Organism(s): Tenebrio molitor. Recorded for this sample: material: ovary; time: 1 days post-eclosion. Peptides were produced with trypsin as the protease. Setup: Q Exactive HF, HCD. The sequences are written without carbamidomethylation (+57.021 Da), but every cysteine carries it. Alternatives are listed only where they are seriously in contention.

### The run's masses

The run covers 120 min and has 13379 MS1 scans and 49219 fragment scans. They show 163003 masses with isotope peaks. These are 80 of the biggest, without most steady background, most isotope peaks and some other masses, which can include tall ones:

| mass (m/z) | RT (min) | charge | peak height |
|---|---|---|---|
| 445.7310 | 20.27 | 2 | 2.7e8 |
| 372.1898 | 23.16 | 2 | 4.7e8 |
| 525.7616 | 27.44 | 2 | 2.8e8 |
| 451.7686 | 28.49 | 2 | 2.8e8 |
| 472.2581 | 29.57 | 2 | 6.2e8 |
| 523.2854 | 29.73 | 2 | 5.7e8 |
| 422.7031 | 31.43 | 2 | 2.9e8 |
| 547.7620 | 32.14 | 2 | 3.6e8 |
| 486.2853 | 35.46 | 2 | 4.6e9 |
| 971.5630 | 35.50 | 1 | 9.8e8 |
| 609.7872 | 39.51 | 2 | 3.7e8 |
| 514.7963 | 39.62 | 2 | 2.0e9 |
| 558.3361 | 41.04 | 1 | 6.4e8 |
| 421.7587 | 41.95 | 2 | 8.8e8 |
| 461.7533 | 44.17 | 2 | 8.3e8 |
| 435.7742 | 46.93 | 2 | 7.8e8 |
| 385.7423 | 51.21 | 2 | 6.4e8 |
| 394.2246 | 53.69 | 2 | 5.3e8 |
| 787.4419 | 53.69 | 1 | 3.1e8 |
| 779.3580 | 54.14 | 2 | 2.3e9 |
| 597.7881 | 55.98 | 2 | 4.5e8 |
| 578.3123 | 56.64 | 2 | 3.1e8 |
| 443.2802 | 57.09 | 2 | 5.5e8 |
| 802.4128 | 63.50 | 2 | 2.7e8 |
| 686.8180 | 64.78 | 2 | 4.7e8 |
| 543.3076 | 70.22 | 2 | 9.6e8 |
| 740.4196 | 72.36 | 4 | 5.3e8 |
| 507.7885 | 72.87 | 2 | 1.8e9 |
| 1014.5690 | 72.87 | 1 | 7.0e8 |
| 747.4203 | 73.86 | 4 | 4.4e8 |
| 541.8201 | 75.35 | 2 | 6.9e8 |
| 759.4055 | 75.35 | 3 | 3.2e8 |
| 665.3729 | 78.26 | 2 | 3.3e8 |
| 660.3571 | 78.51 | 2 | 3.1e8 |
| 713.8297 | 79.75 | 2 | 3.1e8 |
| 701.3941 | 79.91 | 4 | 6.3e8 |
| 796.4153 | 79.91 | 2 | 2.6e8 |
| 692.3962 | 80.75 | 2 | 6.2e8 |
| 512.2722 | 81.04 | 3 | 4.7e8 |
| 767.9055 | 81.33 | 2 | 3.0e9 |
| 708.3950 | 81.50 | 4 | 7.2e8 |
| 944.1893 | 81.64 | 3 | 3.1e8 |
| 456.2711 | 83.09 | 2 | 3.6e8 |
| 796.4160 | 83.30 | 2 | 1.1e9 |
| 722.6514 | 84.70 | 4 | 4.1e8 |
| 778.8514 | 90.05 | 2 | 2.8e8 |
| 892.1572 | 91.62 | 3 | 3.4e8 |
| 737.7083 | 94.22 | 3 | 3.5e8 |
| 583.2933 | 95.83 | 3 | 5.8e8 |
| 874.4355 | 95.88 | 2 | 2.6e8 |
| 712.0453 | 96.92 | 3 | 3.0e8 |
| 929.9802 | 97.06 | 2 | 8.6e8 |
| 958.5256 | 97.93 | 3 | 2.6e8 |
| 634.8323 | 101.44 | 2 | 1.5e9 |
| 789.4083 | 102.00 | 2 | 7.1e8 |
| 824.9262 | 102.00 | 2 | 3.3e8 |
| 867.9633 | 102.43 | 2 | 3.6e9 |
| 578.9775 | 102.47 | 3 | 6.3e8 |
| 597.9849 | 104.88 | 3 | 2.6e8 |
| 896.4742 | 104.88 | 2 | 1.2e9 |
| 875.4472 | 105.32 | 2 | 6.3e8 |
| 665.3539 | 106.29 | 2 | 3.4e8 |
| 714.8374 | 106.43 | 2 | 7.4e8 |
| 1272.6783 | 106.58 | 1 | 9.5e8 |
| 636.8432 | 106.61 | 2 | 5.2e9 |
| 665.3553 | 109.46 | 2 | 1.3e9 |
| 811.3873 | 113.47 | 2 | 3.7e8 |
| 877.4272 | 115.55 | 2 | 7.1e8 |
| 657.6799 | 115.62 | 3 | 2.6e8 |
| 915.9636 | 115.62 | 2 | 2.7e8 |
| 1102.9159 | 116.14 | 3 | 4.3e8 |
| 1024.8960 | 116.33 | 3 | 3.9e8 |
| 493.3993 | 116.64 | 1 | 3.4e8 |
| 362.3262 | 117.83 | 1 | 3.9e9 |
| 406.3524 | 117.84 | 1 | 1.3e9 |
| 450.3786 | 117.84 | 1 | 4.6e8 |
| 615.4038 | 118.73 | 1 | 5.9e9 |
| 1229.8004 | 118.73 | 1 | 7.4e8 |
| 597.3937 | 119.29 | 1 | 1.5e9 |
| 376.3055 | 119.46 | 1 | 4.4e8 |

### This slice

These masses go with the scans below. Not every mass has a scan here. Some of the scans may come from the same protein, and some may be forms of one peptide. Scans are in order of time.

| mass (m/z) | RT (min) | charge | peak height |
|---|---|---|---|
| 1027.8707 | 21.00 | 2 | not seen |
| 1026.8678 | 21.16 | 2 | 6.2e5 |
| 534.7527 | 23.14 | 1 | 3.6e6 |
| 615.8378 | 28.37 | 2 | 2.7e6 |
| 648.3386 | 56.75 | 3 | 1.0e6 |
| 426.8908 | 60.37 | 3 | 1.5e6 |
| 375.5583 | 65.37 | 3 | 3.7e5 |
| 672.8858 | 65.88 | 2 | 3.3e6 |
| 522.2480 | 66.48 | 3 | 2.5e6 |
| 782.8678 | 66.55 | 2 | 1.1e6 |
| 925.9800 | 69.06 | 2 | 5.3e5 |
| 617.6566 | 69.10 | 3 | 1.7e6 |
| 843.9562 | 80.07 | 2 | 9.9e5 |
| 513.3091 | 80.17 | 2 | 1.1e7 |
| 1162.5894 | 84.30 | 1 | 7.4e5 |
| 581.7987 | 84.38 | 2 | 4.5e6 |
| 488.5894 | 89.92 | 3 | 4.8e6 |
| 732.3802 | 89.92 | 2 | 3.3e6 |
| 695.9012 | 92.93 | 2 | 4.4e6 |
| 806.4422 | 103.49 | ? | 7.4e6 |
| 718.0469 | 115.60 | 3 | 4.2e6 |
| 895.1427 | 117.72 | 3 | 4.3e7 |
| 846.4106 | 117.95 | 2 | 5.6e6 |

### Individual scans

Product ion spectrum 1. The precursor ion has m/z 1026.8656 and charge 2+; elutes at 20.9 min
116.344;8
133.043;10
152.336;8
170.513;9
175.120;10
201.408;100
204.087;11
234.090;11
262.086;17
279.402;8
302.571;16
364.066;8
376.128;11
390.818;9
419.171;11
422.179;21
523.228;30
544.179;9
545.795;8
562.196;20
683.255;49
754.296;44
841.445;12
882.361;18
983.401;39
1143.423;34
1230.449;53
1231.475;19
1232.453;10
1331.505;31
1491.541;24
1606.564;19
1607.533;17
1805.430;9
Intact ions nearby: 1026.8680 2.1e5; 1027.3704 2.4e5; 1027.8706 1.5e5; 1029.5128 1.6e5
Best candidate: CTGGADCTSCTQACTSCR
Probability: 99%
From: Thermal hysteresis protein isoform C-9 (Q9U745)
Annotated peaks:
* 175.12 = y1
* 422.18 = y3
* 523.23 = y4
* 683.26 = y5
* 754.30 = y6
* 882.36 = y7
* 983.40 = y8
* 1143.42 = y9
* 1230.45 = y10
* 1331.51 = y11
* 1491.54 = y12
* 1606.56 = y13
* 262.09 = b2
* 376.13 = b4
* 562.20 = b6
* 544.18 = b6-H2O
* 133.04 = a1
* 234.09 = a2

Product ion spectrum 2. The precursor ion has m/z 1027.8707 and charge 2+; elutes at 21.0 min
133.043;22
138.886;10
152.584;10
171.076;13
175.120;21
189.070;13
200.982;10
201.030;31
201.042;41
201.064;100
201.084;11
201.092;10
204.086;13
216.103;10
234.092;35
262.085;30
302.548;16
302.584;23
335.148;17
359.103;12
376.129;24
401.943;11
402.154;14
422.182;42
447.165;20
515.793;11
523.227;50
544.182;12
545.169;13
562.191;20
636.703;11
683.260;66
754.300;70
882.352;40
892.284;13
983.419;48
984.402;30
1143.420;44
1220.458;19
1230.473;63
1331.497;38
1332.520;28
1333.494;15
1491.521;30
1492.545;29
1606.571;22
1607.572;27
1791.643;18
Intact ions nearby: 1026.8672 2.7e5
Best candidate: CTGGADCTSCTQACTSCR picked at isotope +2
Probability: 99%
From: Thermal hysteresis protein isoform C-9 (Q9U745)
Annotated peaks:
* 175.12 = y1
* 335.15 = y2
* 422.18 = y3
* 523.23 = y4
* 683.26 = y5
* 754.30 = y6
* 882.35 = y7
* 983.42 = y8
* 1143.42 = y9
* 1230.47 = y10
* 1331.50 = y11
* 1491.52 = y12
* 1606.57 = y13
* 1791.64 = y16
* 262.09 = b2
* 376.13 = b4
* 447.17 = b5
* 562.19 = b6
* 544.18 = b6-H2O
* 892.28 = b9-H2O
* 133.04 = a1
* 234.09 = a2
* 1607.57 = y13 M+1

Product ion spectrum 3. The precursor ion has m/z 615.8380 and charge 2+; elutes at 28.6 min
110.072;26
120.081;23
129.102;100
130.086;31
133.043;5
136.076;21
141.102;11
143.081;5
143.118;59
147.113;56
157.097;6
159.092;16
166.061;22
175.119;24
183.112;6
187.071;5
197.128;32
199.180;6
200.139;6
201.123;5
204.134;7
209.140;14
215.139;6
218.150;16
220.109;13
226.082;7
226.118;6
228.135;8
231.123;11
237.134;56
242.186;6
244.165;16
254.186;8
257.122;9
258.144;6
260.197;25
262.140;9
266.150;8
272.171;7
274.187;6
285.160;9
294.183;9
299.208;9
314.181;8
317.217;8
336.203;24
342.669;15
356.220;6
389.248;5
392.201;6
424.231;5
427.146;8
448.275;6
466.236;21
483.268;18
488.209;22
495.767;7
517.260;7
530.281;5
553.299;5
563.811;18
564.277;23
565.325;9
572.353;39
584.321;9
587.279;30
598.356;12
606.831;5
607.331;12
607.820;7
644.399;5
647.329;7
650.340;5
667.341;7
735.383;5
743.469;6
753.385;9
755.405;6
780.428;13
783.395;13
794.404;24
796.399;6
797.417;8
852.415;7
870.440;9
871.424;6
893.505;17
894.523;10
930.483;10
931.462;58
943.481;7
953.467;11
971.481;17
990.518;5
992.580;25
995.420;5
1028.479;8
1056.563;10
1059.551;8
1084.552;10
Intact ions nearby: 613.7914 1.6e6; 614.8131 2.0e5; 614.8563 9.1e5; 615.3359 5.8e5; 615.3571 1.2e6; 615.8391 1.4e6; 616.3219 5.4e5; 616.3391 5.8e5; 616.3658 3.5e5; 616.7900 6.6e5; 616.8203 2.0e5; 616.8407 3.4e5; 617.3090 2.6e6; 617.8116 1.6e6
Best candidate: RSEDVPVSTLK
Probability: 99%
From: Cytochrome b5-related protein (GEV33_005108, A0A8J6HN42)
Annotated peaks:
* 147.11 = y1
* 260.20 = y2
* 448.28 = y4
* 644.40 = y6
* 743.47 = y7
* 488.21 = b4
* 587.28 = b5
* 342.67 = b6(2+)
* 783.40 = b7
* 392.20 = b7(2+)
* 870.44 = b8
* 971.48 = b9
* 1084.55 = b10
* 129.10 = y1-H2O
* 130.09 = y1-NH3
* 242.19 = y2-H2O
* 1056.56 = y10-H2O
* 852.42 = b8-H2O
* 953.47 = b9-H2O
* 755.41 = a7
* 943.48 = a9
* 606.83 = p-H2O(2+)
* 607.33 = p-NH3(2+)

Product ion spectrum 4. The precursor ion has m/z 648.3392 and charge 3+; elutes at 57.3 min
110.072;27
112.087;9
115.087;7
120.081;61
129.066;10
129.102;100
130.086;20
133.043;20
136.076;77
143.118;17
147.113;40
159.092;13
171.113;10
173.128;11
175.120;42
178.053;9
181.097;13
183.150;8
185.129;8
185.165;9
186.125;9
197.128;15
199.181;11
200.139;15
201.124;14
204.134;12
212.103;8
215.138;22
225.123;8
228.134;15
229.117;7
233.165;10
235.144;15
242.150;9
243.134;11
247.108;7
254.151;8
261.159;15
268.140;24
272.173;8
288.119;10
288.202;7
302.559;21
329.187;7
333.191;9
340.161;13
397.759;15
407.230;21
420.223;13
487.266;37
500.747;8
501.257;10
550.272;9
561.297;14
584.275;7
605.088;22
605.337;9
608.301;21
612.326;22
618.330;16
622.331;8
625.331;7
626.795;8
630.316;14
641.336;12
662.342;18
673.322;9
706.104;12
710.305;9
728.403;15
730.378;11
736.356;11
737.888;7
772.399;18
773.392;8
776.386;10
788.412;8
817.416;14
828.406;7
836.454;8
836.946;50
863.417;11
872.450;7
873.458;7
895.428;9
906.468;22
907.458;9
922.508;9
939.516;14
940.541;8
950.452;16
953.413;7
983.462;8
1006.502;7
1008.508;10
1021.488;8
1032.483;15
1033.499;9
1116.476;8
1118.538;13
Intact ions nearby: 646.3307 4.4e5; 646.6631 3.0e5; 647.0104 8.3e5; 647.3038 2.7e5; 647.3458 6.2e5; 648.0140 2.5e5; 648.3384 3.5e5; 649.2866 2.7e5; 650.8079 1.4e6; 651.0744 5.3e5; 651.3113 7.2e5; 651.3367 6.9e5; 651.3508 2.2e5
Best candidate: KLPNQFPPASSNTTDAVR
Probability: 99%
From: Transcription elongation factor (GEV33_009949, A0A8J6HDV4)
Annotated peaks:
* 175.12 = y1
* 561.30 = y5
* 662.34 = y6
* 776.39 = y7
* 863.42 = y8
* 950.45 = y9
* 1021.49 = y10
* 1118.54 = y11
* 608.30 = y12(2+)
* 728.40 = b6
* 922.51 = b8
* 641.34 = b12(2+)
* 673.32 = y13-NH3(2+)
* 112.09 = immonium R-NH3
* 120.08 = immonium F

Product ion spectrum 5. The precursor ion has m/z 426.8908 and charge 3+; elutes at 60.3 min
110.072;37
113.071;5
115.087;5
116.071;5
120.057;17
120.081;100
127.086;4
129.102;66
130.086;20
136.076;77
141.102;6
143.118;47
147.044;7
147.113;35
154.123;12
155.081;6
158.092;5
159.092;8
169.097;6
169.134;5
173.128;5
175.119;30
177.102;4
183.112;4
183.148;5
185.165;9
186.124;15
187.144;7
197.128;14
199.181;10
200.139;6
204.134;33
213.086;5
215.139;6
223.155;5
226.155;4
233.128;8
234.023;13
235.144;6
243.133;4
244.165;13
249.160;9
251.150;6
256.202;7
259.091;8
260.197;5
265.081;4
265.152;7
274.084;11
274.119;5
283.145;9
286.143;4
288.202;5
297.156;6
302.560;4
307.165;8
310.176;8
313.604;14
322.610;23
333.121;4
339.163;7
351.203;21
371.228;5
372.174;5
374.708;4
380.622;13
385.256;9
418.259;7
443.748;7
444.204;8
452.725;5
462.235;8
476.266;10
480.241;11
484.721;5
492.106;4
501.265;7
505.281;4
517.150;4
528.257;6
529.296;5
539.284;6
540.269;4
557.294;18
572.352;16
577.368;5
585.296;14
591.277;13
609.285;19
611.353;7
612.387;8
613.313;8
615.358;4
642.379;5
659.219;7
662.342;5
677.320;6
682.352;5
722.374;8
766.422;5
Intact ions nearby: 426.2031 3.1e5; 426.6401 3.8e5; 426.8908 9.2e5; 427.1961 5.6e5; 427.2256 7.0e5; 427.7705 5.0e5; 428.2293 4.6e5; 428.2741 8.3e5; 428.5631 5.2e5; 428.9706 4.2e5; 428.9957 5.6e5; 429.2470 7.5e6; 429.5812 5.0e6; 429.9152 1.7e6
Best candidate: GKEEILEEFGK
Probability: 99%
From: RRM domain-containing protein (GEV33_006649, A0A8J6LD27)
Annotated peaks:
* 147.11 = y1
* 204.13 = y2
* 351.20 = y3
* 480.24 = y4
* 609.29 = y5
* 722.37 = y6
* 186.12 = b2
* 444.20 = b4
* 557.29 = b5
* 129.10 = y1-H2O
* 130.09 = y1-NH3
* 462.24 = y4-H2O
* 591.28 = y5-H2O
* 169.10 = b2-NH3
* 297.16 = b3-H2O
* 539.28 = b5-H2O
* 540.27 = b5-NH3
* 529.30 = a5
* 372.17 = int(EEI)
* 120.08 = immonium F

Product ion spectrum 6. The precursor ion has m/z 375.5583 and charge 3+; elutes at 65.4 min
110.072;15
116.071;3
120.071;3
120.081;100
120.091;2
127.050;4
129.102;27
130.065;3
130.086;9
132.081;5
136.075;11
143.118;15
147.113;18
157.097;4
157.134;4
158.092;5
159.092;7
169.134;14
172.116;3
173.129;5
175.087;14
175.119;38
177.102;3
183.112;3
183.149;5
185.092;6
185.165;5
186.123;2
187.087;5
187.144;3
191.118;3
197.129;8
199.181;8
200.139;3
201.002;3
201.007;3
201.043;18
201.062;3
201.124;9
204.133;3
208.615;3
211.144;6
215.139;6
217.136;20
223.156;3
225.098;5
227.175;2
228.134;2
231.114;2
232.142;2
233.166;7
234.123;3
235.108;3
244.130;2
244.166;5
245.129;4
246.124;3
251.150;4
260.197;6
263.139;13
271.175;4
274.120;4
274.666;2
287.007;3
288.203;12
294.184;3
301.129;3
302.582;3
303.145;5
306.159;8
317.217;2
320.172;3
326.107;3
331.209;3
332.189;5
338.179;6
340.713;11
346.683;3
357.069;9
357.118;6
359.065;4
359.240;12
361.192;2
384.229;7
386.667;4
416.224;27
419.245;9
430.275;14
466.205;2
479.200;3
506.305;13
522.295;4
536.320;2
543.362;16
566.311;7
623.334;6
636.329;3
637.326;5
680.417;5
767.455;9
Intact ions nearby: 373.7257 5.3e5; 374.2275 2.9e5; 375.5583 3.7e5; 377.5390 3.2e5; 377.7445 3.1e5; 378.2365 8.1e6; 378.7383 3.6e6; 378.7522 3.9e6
Best candidate: IMLSHLAAIR
Probability: 99%
From: Uncharacterized protein (GEV33_012190, A0A8J6H9J7)
Annotated peaks:
* 175.12 = y1
* 288.20 = y2
* 359.24 = y3
* 430.28 = y4
* 543.36 = y5
* 680.42 = y6
* 340.71 = y6(2+)
* 767.46 = y7
* 384.23 = y7(2+)
* 294.18 = y8(3+)
* 245.13 = b2
* 158.09 = y1-NH3
* 271.18 = y2-NH3
* 217.14 = a2
* 320.17 = int(LSH-H2O)
* 338.18 = int(LSH)
* 110.07 = immonium H

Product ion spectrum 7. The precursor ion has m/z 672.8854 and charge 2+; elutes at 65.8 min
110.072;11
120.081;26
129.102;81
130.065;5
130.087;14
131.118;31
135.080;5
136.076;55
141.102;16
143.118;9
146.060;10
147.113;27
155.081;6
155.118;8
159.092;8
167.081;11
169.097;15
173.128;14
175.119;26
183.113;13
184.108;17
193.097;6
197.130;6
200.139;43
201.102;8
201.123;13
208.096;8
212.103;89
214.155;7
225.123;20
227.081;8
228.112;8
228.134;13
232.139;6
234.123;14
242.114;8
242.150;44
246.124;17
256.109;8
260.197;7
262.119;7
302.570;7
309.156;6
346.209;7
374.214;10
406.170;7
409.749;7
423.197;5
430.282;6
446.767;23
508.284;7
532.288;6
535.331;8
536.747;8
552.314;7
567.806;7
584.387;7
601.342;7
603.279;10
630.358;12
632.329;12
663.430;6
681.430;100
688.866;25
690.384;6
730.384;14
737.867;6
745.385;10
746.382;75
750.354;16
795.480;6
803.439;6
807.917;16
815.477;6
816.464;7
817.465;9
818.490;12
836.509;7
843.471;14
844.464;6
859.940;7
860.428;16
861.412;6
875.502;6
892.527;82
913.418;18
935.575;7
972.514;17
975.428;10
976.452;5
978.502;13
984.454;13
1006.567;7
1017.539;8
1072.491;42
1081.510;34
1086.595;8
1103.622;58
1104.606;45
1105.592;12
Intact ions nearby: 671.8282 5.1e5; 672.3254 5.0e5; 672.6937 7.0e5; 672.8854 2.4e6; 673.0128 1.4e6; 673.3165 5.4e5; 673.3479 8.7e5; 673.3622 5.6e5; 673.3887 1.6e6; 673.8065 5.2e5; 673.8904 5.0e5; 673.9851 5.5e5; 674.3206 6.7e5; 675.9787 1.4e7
Best candidate: IQPNPNPPNLLK
Probability: 99%
From: Cytochrome b5-related protein (GEV33_005108, A0A8J6HN42)
Annotated peaks:
* 147.11 = y1
* 260.20 = y2
* 681.43 = y6
* 795.48 = y7
* 892.53 = y8
* 446.77 = y8(2+)
* 1006.57 = y9
* 1103.62 = y10
* 552.31 = y10(2+)
* 242.15 = b2
* 129.10 = y1-H2O
* 130.09 = y1-NH3
* 875.50 = y8-NH3
* 1086.60 = y10-NH3
* 225.12 = b2-NH3
* 532.29 = b5-H2O
* 214.16 = a2
* 309.16 = int(PNP)
* 423.20 = int(PNPN)

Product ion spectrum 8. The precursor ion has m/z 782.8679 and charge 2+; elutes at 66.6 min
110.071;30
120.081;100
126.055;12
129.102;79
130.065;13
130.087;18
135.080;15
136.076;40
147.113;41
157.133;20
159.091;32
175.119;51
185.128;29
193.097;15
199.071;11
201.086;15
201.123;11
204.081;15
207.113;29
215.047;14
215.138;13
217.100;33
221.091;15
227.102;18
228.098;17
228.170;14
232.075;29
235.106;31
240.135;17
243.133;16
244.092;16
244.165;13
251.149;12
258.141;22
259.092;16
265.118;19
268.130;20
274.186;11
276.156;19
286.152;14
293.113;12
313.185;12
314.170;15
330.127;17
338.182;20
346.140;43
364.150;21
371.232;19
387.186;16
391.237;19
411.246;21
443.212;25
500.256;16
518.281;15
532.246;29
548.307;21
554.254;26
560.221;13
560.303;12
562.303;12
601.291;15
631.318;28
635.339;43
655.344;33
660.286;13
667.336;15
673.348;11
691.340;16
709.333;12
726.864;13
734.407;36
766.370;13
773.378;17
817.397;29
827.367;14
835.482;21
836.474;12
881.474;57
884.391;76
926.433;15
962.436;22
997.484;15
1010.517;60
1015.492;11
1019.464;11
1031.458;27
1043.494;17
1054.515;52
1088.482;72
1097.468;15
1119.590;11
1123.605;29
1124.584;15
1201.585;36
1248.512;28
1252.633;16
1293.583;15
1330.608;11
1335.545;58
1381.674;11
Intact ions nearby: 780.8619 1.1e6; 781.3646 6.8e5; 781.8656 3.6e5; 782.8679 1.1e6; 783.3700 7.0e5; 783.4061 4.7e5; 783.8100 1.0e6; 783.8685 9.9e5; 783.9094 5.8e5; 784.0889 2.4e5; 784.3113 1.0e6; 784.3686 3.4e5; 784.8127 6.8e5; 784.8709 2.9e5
Best candidate: FSEFGDVQHLEEK
Probability: 99%
From: RRM domain-containing protein (GEV33_003127, A0A8J6HS19)
Annotated peaks:
* 147.11 = y1
* 276.16 = y2
* 518.28 = y4
* 655.34 = y5
* 997.48 = y8
* 1054.52 = y9
* 1201.59 = y10
* 601.29 = y10(2+)
* 1330.61 = y11
* 709.33 = y12(2+)
* 235.11 = b2
* 364.15 = b3
* 129.10 = y1-H2O
* 130.09 = y1-NH3
* 258.14 = y2-H2O
* 387.19 = y3-H2O
* 766.37 = y6-NH3
* 217.10 = b2-H2O
* 346.14 = b3-H2O
* 207.11 = a2
* 110.07 = immonium H
* 120.08 = immonium F
Probably co-isolated: IAEELEFVSHHVR [z=2] - y1 175.12, b2 185.13, y2 274.19, b3 314.17, y3 411.25, b4 443.21, y4 548.31, y5 635.34, y6 734.41, y7 881.47, y8 1010.52, y9 1123.61

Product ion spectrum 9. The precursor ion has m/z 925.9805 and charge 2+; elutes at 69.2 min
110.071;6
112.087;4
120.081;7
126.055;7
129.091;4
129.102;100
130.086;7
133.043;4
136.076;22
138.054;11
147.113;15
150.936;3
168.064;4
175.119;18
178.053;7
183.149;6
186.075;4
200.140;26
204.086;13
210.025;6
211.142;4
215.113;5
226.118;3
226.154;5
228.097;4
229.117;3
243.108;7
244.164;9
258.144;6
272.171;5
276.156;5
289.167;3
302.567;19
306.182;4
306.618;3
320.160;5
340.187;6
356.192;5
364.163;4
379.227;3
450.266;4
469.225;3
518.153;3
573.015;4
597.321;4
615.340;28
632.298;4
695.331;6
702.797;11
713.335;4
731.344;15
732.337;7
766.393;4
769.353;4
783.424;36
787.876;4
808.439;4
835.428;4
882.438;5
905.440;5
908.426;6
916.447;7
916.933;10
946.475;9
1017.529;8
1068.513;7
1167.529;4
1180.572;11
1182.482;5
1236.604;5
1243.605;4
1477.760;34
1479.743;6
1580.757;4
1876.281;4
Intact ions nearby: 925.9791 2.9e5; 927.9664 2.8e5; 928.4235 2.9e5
Best candidate: SSAKPSLYAYPAPLEEK
Probability: 99%
From: 26S proteasome regulatory subunit RPN2 C-terminal domain-containing protein (GEV33_002987, A0A8J6LEF3)
Annotated peaks:
* 147.11 = y1
* 276.16 = y2
* 615.34 = y5
* 783.42 = y7
* 1017.53 = y9
* 1477.76 = y13
* 129.10 = y1-H2O
* 130.09 = y1-NH3
* 258.14 = y2-H2O
* 597.32 = y5-H2O
* 766.39 = y7-NH3
* 228.10 = b3-H2O
* 356.19 = b4-H2O
* 340.19 = int(PLE)
* 136.08 = immonium Y

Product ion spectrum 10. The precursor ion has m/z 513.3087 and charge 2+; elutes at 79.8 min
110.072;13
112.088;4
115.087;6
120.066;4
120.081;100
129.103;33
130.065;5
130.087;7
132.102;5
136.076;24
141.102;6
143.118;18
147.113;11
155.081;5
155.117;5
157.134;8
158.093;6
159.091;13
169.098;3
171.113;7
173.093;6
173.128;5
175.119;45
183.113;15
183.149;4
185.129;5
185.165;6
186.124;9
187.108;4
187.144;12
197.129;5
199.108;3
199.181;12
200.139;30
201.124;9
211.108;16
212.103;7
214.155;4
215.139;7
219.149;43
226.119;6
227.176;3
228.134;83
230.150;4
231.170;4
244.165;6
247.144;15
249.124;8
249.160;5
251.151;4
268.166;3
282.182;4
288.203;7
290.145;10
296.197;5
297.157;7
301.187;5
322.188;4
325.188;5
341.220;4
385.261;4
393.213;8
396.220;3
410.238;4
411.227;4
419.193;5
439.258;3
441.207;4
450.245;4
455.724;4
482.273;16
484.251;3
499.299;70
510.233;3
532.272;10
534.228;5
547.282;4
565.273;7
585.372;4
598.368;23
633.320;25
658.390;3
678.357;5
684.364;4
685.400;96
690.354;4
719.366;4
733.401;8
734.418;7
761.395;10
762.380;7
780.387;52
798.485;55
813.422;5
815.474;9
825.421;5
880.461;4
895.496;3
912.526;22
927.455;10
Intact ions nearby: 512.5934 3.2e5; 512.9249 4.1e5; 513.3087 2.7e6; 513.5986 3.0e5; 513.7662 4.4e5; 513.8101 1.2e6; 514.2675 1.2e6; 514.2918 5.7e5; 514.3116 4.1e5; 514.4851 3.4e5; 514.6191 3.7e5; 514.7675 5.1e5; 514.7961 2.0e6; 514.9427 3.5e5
Best candidate: INISVPNLR
Probability: 98%
From: RRM domain-containing protein (GEV33_006649, A0A8J6LD27)
Annotated peaks:
* 175.12 = y1
* 288.20 = y2
* 499.30 = y4
* 598.37 = y5
* 685.40 = y6
* 798.49 = y7
* 912.53 = y8
* 228.13 = b2
* 341.22 = b3
* 158.09 = y1-NH3
* 482.27 = y4-NH3
* 895.50 = y8-NH3
* 211.11 = b2-NH3
* 410.24 = b4-H2O
* 411.23 = b4-NH3
* 200.14 = a2
* 325.19 = int(PNL)
* 112.09 = immonium R-NH3

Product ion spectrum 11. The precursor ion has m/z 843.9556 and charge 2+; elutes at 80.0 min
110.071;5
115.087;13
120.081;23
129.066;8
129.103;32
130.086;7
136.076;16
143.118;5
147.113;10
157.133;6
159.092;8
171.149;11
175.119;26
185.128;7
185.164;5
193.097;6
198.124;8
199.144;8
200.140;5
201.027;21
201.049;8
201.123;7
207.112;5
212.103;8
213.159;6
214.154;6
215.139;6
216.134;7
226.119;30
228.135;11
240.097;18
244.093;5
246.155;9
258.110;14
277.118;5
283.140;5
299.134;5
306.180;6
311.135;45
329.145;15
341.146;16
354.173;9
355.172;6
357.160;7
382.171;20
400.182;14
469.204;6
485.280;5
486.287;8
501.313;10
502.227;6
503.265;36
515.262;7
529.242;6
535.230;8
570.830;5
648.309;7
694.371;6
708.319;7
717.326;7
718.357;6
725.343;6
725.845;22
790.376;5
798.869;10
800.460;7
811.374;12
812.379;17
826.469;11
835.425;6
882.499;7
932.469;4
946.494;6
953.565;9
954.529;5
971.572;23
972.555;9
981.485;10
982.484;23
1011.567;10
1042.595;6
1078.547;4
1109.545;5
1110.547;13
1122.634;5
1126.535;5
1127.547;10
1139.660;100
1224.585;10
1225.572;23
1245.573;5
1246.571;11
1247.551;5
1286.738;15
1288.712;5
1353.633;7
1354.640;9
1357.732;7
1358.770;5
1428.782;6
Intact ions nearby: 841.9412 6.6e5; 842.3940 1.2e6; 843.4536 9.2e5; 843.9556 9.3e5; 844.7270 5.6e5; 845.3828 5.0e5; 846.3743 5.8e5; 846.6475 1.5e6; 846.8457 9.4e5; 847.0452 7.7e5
Best candidate: EQAAFPAPFVRPEVK picked at isotope +1
Probability: 99%
From: Glycine cleavage system P protein (GEV33_009666, A0A8J6HEC9)
Annotated peaks:
* 147.11 = y1
* 971.57 = y8
* 486.29 = y8(2+)
* 1042.60 = y9
* 1139.66 = y10
* 1286.74 = y11
* 1428.78 = y13
* 258.11 = b2
* 329.15 = b3
* 400.18 = b4
* 812.38 = b8
* 129.10 = y1-H2O
* 130.09 = y1-NH3
* 953.57 = y8-H2O
* 954.53 = y8-NH3
* 1122.63 = y10-NH3
* 240.10 = b2-H2O
* 311.14 = b3-H2O
* 382.17 = b4-H2O
* 529.24 = b5-H2O
* 120.08 = immonium F

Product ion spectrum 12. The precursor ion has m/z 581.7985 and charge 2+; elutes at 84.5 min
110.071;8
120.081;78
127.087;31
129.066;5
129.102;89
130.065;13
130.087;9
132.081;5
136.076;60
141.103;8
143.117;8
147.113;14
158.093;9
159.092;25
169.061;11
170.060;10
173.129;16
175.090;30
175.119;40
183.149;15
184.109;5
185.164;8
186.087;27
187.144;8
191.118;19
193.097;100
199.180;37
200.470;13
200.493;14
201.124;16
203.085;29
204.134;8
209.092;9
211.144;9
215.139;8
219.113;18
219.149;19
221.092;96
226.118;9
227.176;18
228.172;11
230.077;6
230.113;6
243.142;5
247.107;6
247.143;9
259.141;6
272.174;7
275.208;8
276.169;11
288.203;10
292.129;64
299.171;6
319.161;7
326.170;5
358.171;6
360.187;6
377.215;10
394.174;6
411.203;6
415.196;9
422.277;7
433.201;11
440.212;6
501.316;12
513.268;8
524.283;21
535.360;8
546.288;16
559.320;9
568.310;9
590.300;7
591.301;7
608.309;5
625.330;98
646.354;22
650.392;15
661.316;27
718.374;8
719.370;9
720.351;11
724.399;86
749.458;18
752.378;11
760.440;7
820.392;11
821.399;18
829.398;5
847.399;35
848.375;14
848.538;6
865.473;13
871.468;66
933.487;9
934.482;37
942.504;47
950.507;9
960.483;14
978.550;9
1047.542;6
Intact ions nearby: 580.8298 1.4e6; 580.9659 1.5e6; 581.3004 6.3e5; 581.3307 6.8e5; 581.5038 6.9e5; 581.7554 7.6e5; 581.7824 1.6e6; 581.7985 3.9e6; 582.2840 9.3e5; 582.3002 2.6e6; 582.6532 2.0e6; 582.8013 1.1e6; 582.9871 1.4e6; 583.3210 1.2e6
Best candidate: GYAFVTFTTR
Probability: 99%
From: RRM domain-containing protein (GEV33_006649, A0A8J6LD27)
Annotated peaks:
* 175.12 = y1
* 276.17 = y2
* 377.22 = y3
* 524.28 = y4
* 625.33 = y5
* 724.40 = y6
* 871.47 = y7
* 942.50 = y8
* 221.09 = b2
* 292.13 = b3
* 158.09 = y1-NH3
* 259.14 = y2-NH3
* 360.19 = y3-NH3
* 608.31 = y5-NH3
* 193.10 = a2
* 173.13 = int(VT-CO)
* 191.12 = int(AF-CO)
* 201.12 = int(VT)
* 219.11 = int(AF)
* 219.15 = int(FV-CO)
* 247.14 = int(FV)
* 120.08 = immonium F
* 136.08 = immonium Y
Probably co-isolated: NKDPLNDTVVDLFKK [z=3] - y1 147.11, y2 275.21, b3 358.17, y3 422.28, y4 535.36, b5 568.31, y5 650.39, y6 749.46

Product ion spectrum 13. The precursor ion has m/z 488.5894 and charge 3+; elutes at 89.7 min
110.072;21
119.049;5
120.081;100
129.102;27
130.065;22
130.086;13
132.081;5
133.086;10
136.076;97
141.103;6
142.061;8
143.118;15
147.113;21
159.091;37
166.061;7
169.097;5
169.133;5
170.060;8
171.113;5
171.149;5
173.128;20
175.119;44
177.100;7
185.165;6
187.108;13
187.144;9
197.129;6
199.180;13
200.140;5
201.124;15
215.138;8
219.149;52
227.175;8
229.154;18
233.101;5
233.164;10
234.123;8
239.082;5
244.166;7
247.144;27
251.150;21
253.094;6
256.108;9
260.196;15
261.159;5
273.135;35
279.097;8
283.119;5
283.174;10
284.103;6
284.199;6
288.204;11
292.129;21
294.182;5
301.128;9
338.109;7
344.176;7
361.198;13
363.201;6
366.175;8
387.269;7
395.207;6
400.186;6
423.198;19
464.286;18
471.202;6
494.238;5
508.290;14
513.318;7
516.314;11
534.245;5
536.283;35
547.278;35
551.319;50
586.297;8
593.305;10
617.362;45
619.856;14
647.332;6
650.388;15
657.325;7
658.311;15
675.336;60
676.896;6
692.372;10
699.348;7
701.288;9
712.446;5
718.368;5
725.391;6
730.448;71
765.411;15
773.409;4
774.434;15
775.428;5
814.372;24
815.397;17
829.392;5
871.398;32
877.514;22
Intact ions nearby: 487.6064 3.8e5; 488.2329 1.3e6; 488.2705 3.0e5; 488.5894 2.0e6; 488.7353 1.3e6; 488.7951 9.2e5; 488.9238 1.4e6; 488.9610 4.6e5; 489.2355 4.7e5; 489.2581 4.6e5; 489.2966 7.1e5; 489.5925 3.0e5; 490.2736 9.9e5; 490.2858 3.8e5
Best candidate: IHDGLYDVSGFIK
Probability: 99%
From: Cytochrome b5-related protein (GEV33_005108, A0A8J6HN42)
Annotated peaks:
* 147.11 = y1
* 260.20 = y2
* 464.29 = y4
* 551.32 = y5
* 650.39 = y6
* 765.41 = y7
* 251.15 = b2
* 366.18 = b3
* 423.20 = b4
* 536.28 = b5
* 699.35 = b6
* 814.37 = b7
* 129.10 = y1-H2O
* 130.09 = y1-NH3
* 395.21 = a4
* 508.29 = a5
* 292.13 = int(SGF)
* 110.07 = immonium H
* 120.08 = immonium F
* 136.08 = immonium Y

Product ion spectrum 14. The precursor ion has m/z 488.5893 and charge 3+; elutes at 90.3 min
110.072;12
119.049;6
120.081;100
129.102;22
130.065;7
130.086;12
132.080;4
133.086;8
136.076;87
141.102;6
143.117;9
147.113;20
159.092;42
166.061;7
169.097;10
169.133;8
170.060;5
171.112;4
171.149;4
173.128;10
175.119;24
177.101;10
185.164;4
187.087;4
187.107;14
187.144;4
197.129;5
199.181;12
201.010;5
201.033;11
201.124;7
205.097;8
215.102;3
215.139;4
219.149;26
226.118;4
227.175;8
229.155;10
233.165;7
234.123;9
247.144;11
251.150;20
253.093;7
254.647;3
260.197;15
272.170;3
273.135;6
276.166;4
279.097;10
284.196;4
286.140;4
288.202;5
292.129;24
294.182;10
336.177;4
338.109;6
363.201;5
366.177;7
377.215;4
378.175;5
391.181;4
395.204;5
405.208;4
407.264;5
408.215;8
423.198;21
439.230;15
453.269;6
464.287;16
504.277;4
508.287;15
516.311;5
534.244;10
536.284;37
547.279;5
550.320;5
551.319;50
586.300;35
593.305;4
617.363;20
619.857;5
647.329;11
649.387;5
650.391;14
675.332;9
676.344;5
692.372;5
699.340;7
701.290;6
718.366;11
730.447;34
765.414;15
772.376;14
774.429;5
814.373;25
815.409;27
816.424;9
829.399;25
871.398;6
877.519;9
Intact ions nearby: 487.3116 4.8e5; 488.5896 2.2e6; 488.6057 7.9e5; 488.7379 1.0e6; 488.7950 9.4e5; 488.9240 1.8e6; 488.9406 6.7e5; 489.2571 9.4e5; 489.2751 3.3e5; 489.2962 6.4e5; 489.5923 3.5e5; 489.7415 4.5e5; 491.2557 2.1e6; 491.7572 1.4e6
The same precursor as scan 13. Shared peaks include that scan's b6, b7, y1, y2, y4, y5, y6 and y7.
Best candidate: IHDGLYDVSGFIK
Probability: 99%
From: Cytochrome b5-related protein (GEV33_005108, A0A8J6HN42)
Annotated peaks:
* 147.11 = y1
* 260.20 = y2
* 407.26 = y3
* 464.29 = y4
* 551.32 = y5
* 276.17 = y5(2+)
* 650.39 = y6
* 765.41 = y7
* 405.21 = y11(3+)
* 251.15 = b2
* 366.18 = b3
* 423.20 = b4
* 536.28 = b5
* 699.34 = b6
* 814.37 = b7
* 129.10 = y1-H2O
* 130.09 = y1-NH3
* 395.20 = a4
* 508.29 = a5
* 286.14 = int(DGL)
* 292.13 = int(SGF)
* 110.07 = immonium H
* 120.08 = immonium F
* 136.08 = immonium Y

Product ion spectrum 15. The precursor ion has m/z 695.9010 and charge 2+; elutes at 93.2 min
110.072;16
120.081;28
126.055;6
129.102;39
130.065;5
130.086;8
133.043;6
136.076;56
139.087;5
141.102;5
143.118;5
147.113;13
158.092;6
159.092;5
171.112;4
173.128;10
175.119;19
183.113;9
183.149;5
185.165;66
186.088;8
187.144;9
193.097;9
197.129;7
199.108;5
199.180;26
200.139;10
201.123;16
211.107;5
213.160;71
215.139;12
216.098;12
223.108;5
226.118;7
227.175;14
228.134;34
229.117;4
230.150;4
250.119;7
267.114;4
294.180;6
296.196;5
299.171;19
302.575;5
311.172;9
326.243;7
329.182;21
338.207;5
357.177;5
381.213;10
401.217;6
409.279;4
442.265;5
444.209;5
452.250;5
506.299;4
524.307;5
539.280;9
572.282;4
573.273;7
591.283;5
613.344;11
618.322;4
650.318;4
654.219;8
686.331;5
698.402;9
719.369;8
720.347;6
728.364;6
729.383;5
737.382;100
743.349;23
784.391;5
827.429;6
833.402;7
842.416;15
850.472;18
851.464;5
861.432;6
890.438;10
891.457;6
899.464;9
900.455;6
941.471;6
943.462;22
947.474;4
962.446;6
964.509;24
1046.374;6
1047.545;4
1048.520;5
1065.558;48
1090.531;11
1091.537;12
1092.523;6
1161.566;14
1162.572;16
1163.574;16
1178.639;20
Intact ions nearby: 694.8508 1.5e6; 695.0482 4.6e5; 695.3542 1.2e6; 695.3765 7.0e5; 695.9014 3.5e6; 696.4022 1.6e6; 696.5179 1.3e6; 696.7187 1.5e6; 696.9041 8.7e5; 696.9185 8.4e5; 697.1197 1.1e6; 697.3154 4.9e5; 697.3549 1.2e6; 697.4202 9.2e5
Best candidate: VLITNLPTSASFK
Probability: 99%
From: RRM domain-containing protein (GEV33_003127, A0A8J6HS19)
Annotated peaks:
* 147.11 = y1
* 294.18 = y2
* 381.21 = y3
* 452.25 = y4
* 539.28 = y5
* 737.38 = y7
* 850.47 = y8
* 964.51 = y9
* 1065.56 = y10
* 1178.64 = y11
* 213.16 = b2
* 326.24 = b3
* 129.10 = y1-H2O
* 130.09 = y1-NH3
* 719.37 = y7-H2O
* 947.47 = y9-NH3
* 1047.55 = y10-H2O
* 1048.52 = y10-NH3
* 409.28 = b4-H2O
* 524.31 = b5-NH3
* 185.17 = a2
* 311.17 = int(ITN-H2O)
* 329.18 = int(ITN)
* 357.18 = int(PTSA)
* 442.27 = int(LITN)
* 444.21 = int(PTSAS)
* 120.08 = immonium F

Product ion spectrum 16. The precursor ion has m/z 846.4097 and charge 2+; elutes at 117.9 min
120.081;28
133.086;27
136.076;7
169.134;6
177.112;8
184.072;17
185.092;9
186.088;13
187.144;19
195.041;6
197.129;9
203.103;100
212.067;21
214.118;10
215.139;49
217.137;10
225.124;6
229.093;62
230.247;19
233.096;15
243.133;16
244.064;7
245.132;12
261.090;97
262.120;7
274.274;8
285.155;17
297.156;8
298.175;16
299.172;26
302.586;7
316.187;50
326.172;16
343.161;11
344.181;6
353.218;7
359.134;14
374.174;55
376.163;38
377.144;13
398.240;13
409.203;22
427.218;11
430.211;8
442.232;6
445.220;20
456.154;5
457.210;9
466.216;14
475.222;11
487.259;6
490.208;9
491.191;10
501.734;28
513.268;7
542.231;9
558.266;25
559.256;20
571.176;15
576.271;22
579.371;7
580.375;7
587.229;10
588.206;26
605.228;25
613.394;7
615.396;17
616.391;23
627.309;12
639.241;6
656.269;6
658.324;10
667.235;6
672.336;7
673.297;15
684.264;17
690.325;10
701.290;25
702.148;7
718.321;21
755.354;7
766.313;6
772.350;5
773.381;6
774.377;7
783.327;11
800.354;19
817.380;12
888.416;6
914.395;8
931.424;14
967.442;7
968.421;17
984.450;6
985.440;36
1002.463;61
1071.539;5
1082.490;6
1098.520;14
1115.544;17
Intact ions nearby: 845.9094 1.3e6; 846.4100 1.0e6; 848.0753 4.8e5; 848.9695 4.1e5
Best candidate: unknown

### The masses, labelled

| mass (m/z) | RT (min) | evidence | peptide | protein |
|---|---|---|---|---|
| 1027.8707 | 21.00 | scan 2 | CTGGADCTSCTQACTSCR picked at isotope +2 | Thermal hysteresis protein isoform C-9 (Q9U745) |
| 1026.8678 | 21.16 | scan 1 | CTGGADCTSCTQACTSCR | Thermal hysteresis protein isoform C-9 (Q9U745) |
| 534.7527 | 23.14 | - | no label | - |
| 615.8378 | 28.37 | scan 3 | RSEDVPVSTLK | Cytochrome b5-related protein (A0A8J6HN42) |
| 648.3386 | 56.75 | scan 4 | KLPNQFPPASSNTTDAVR | Transcription elongation factor (A0A8J6HDV4) |
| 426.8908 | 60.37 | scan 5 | GKEEILEEFGK | RRM domain-containing protein (A0A8J6LD27) |
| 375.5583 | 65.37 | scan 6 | IMLSHLAAIR | Uncharacterized protein (A0A8J6H9J7) |
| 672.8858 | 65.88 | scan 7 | IQPNPNPPNLLK | Cytochrome b5-related protein (A0A8J6HN42) |
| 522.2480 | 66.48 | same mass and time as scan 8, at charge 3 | FSEFGDVQHLEEK | RRM domain-containing protein (A0A8J6HS19) |
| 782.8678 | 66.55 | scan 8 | FSEFGDVQHLEEK | RRM domain-containing protein (A0A8J6HS19) |
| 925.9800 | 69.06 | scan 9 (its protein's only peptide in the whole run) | SSAKPSLYAYPAPLEEK | 26S proteasome regulatory subunit RPN2 C-terminal domain-containing protein (A0A8J6LEF3) (rests on one peptide) |
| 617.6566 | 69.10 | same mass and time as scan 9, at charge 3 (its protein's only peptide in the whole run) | SSAKPSLYAYPAPLEEK | 26S proteasome regulatory subunit RPN2 C-terminal domain-containing protein (A0A8J6LEF3) (rests on one peptide) |
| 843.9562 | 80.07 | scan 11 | EQAAFPAPFVRPEVK picked at isotope +1 | Glycine cleavage system P protein (A0A8J6HEC9) |
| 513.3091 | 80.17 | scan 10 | INISVPNLR | RRM domain-containing protein (A0A8J6LD27) |
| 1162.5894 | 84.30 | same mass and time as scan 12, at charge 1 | GYAFVTFTTR | RRM domain-containing protein (A0A8J6LD27) |
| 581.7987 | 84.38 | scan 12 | GYAFVTFTTR | RRM domain-containing protein (A0A8J6LD27) |
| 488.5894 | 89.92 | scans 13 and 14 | IHDGLYDVSGFIK | Cytochrome b5-related protein (A0A8J6HN42) |
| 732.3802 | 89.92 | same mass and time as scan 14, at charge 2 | IHDGLYDVSGFIK | Cytochrome b5-related protein (A0A8J6HN42) |
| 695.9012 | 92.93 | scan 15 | VLITNLPTSASFK | RRM domain-containing protein (A0A8J6HS19) |
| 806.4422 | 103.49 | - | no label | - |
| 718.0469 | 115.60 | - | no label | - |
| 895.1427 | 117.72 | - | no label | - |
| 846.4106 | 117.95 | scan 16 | no label | - |

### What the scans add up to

- Scans 3, 7, 13 and 14: 3 peptides of Cytochrome b5-related protein (GEV33_005108, A0A8J6HN42). These scans cover residues 442-452, 484-496 and 863-874 of its 1295 residues.
- Scans 5, 10 and 12: 3 peptides of RRM domain-containing protein (GEV33_006649, A0A8J6LD27). These scans cover residues 32-41, 64-72 and 83-93 of its 295 residues.
- Scans 8 and 15: 2 peptides of RRM domain-containing protein (GEV33_003127, A0A8J6HS19). These scans cover residues 222-234 and 240-252 of its 294 residues.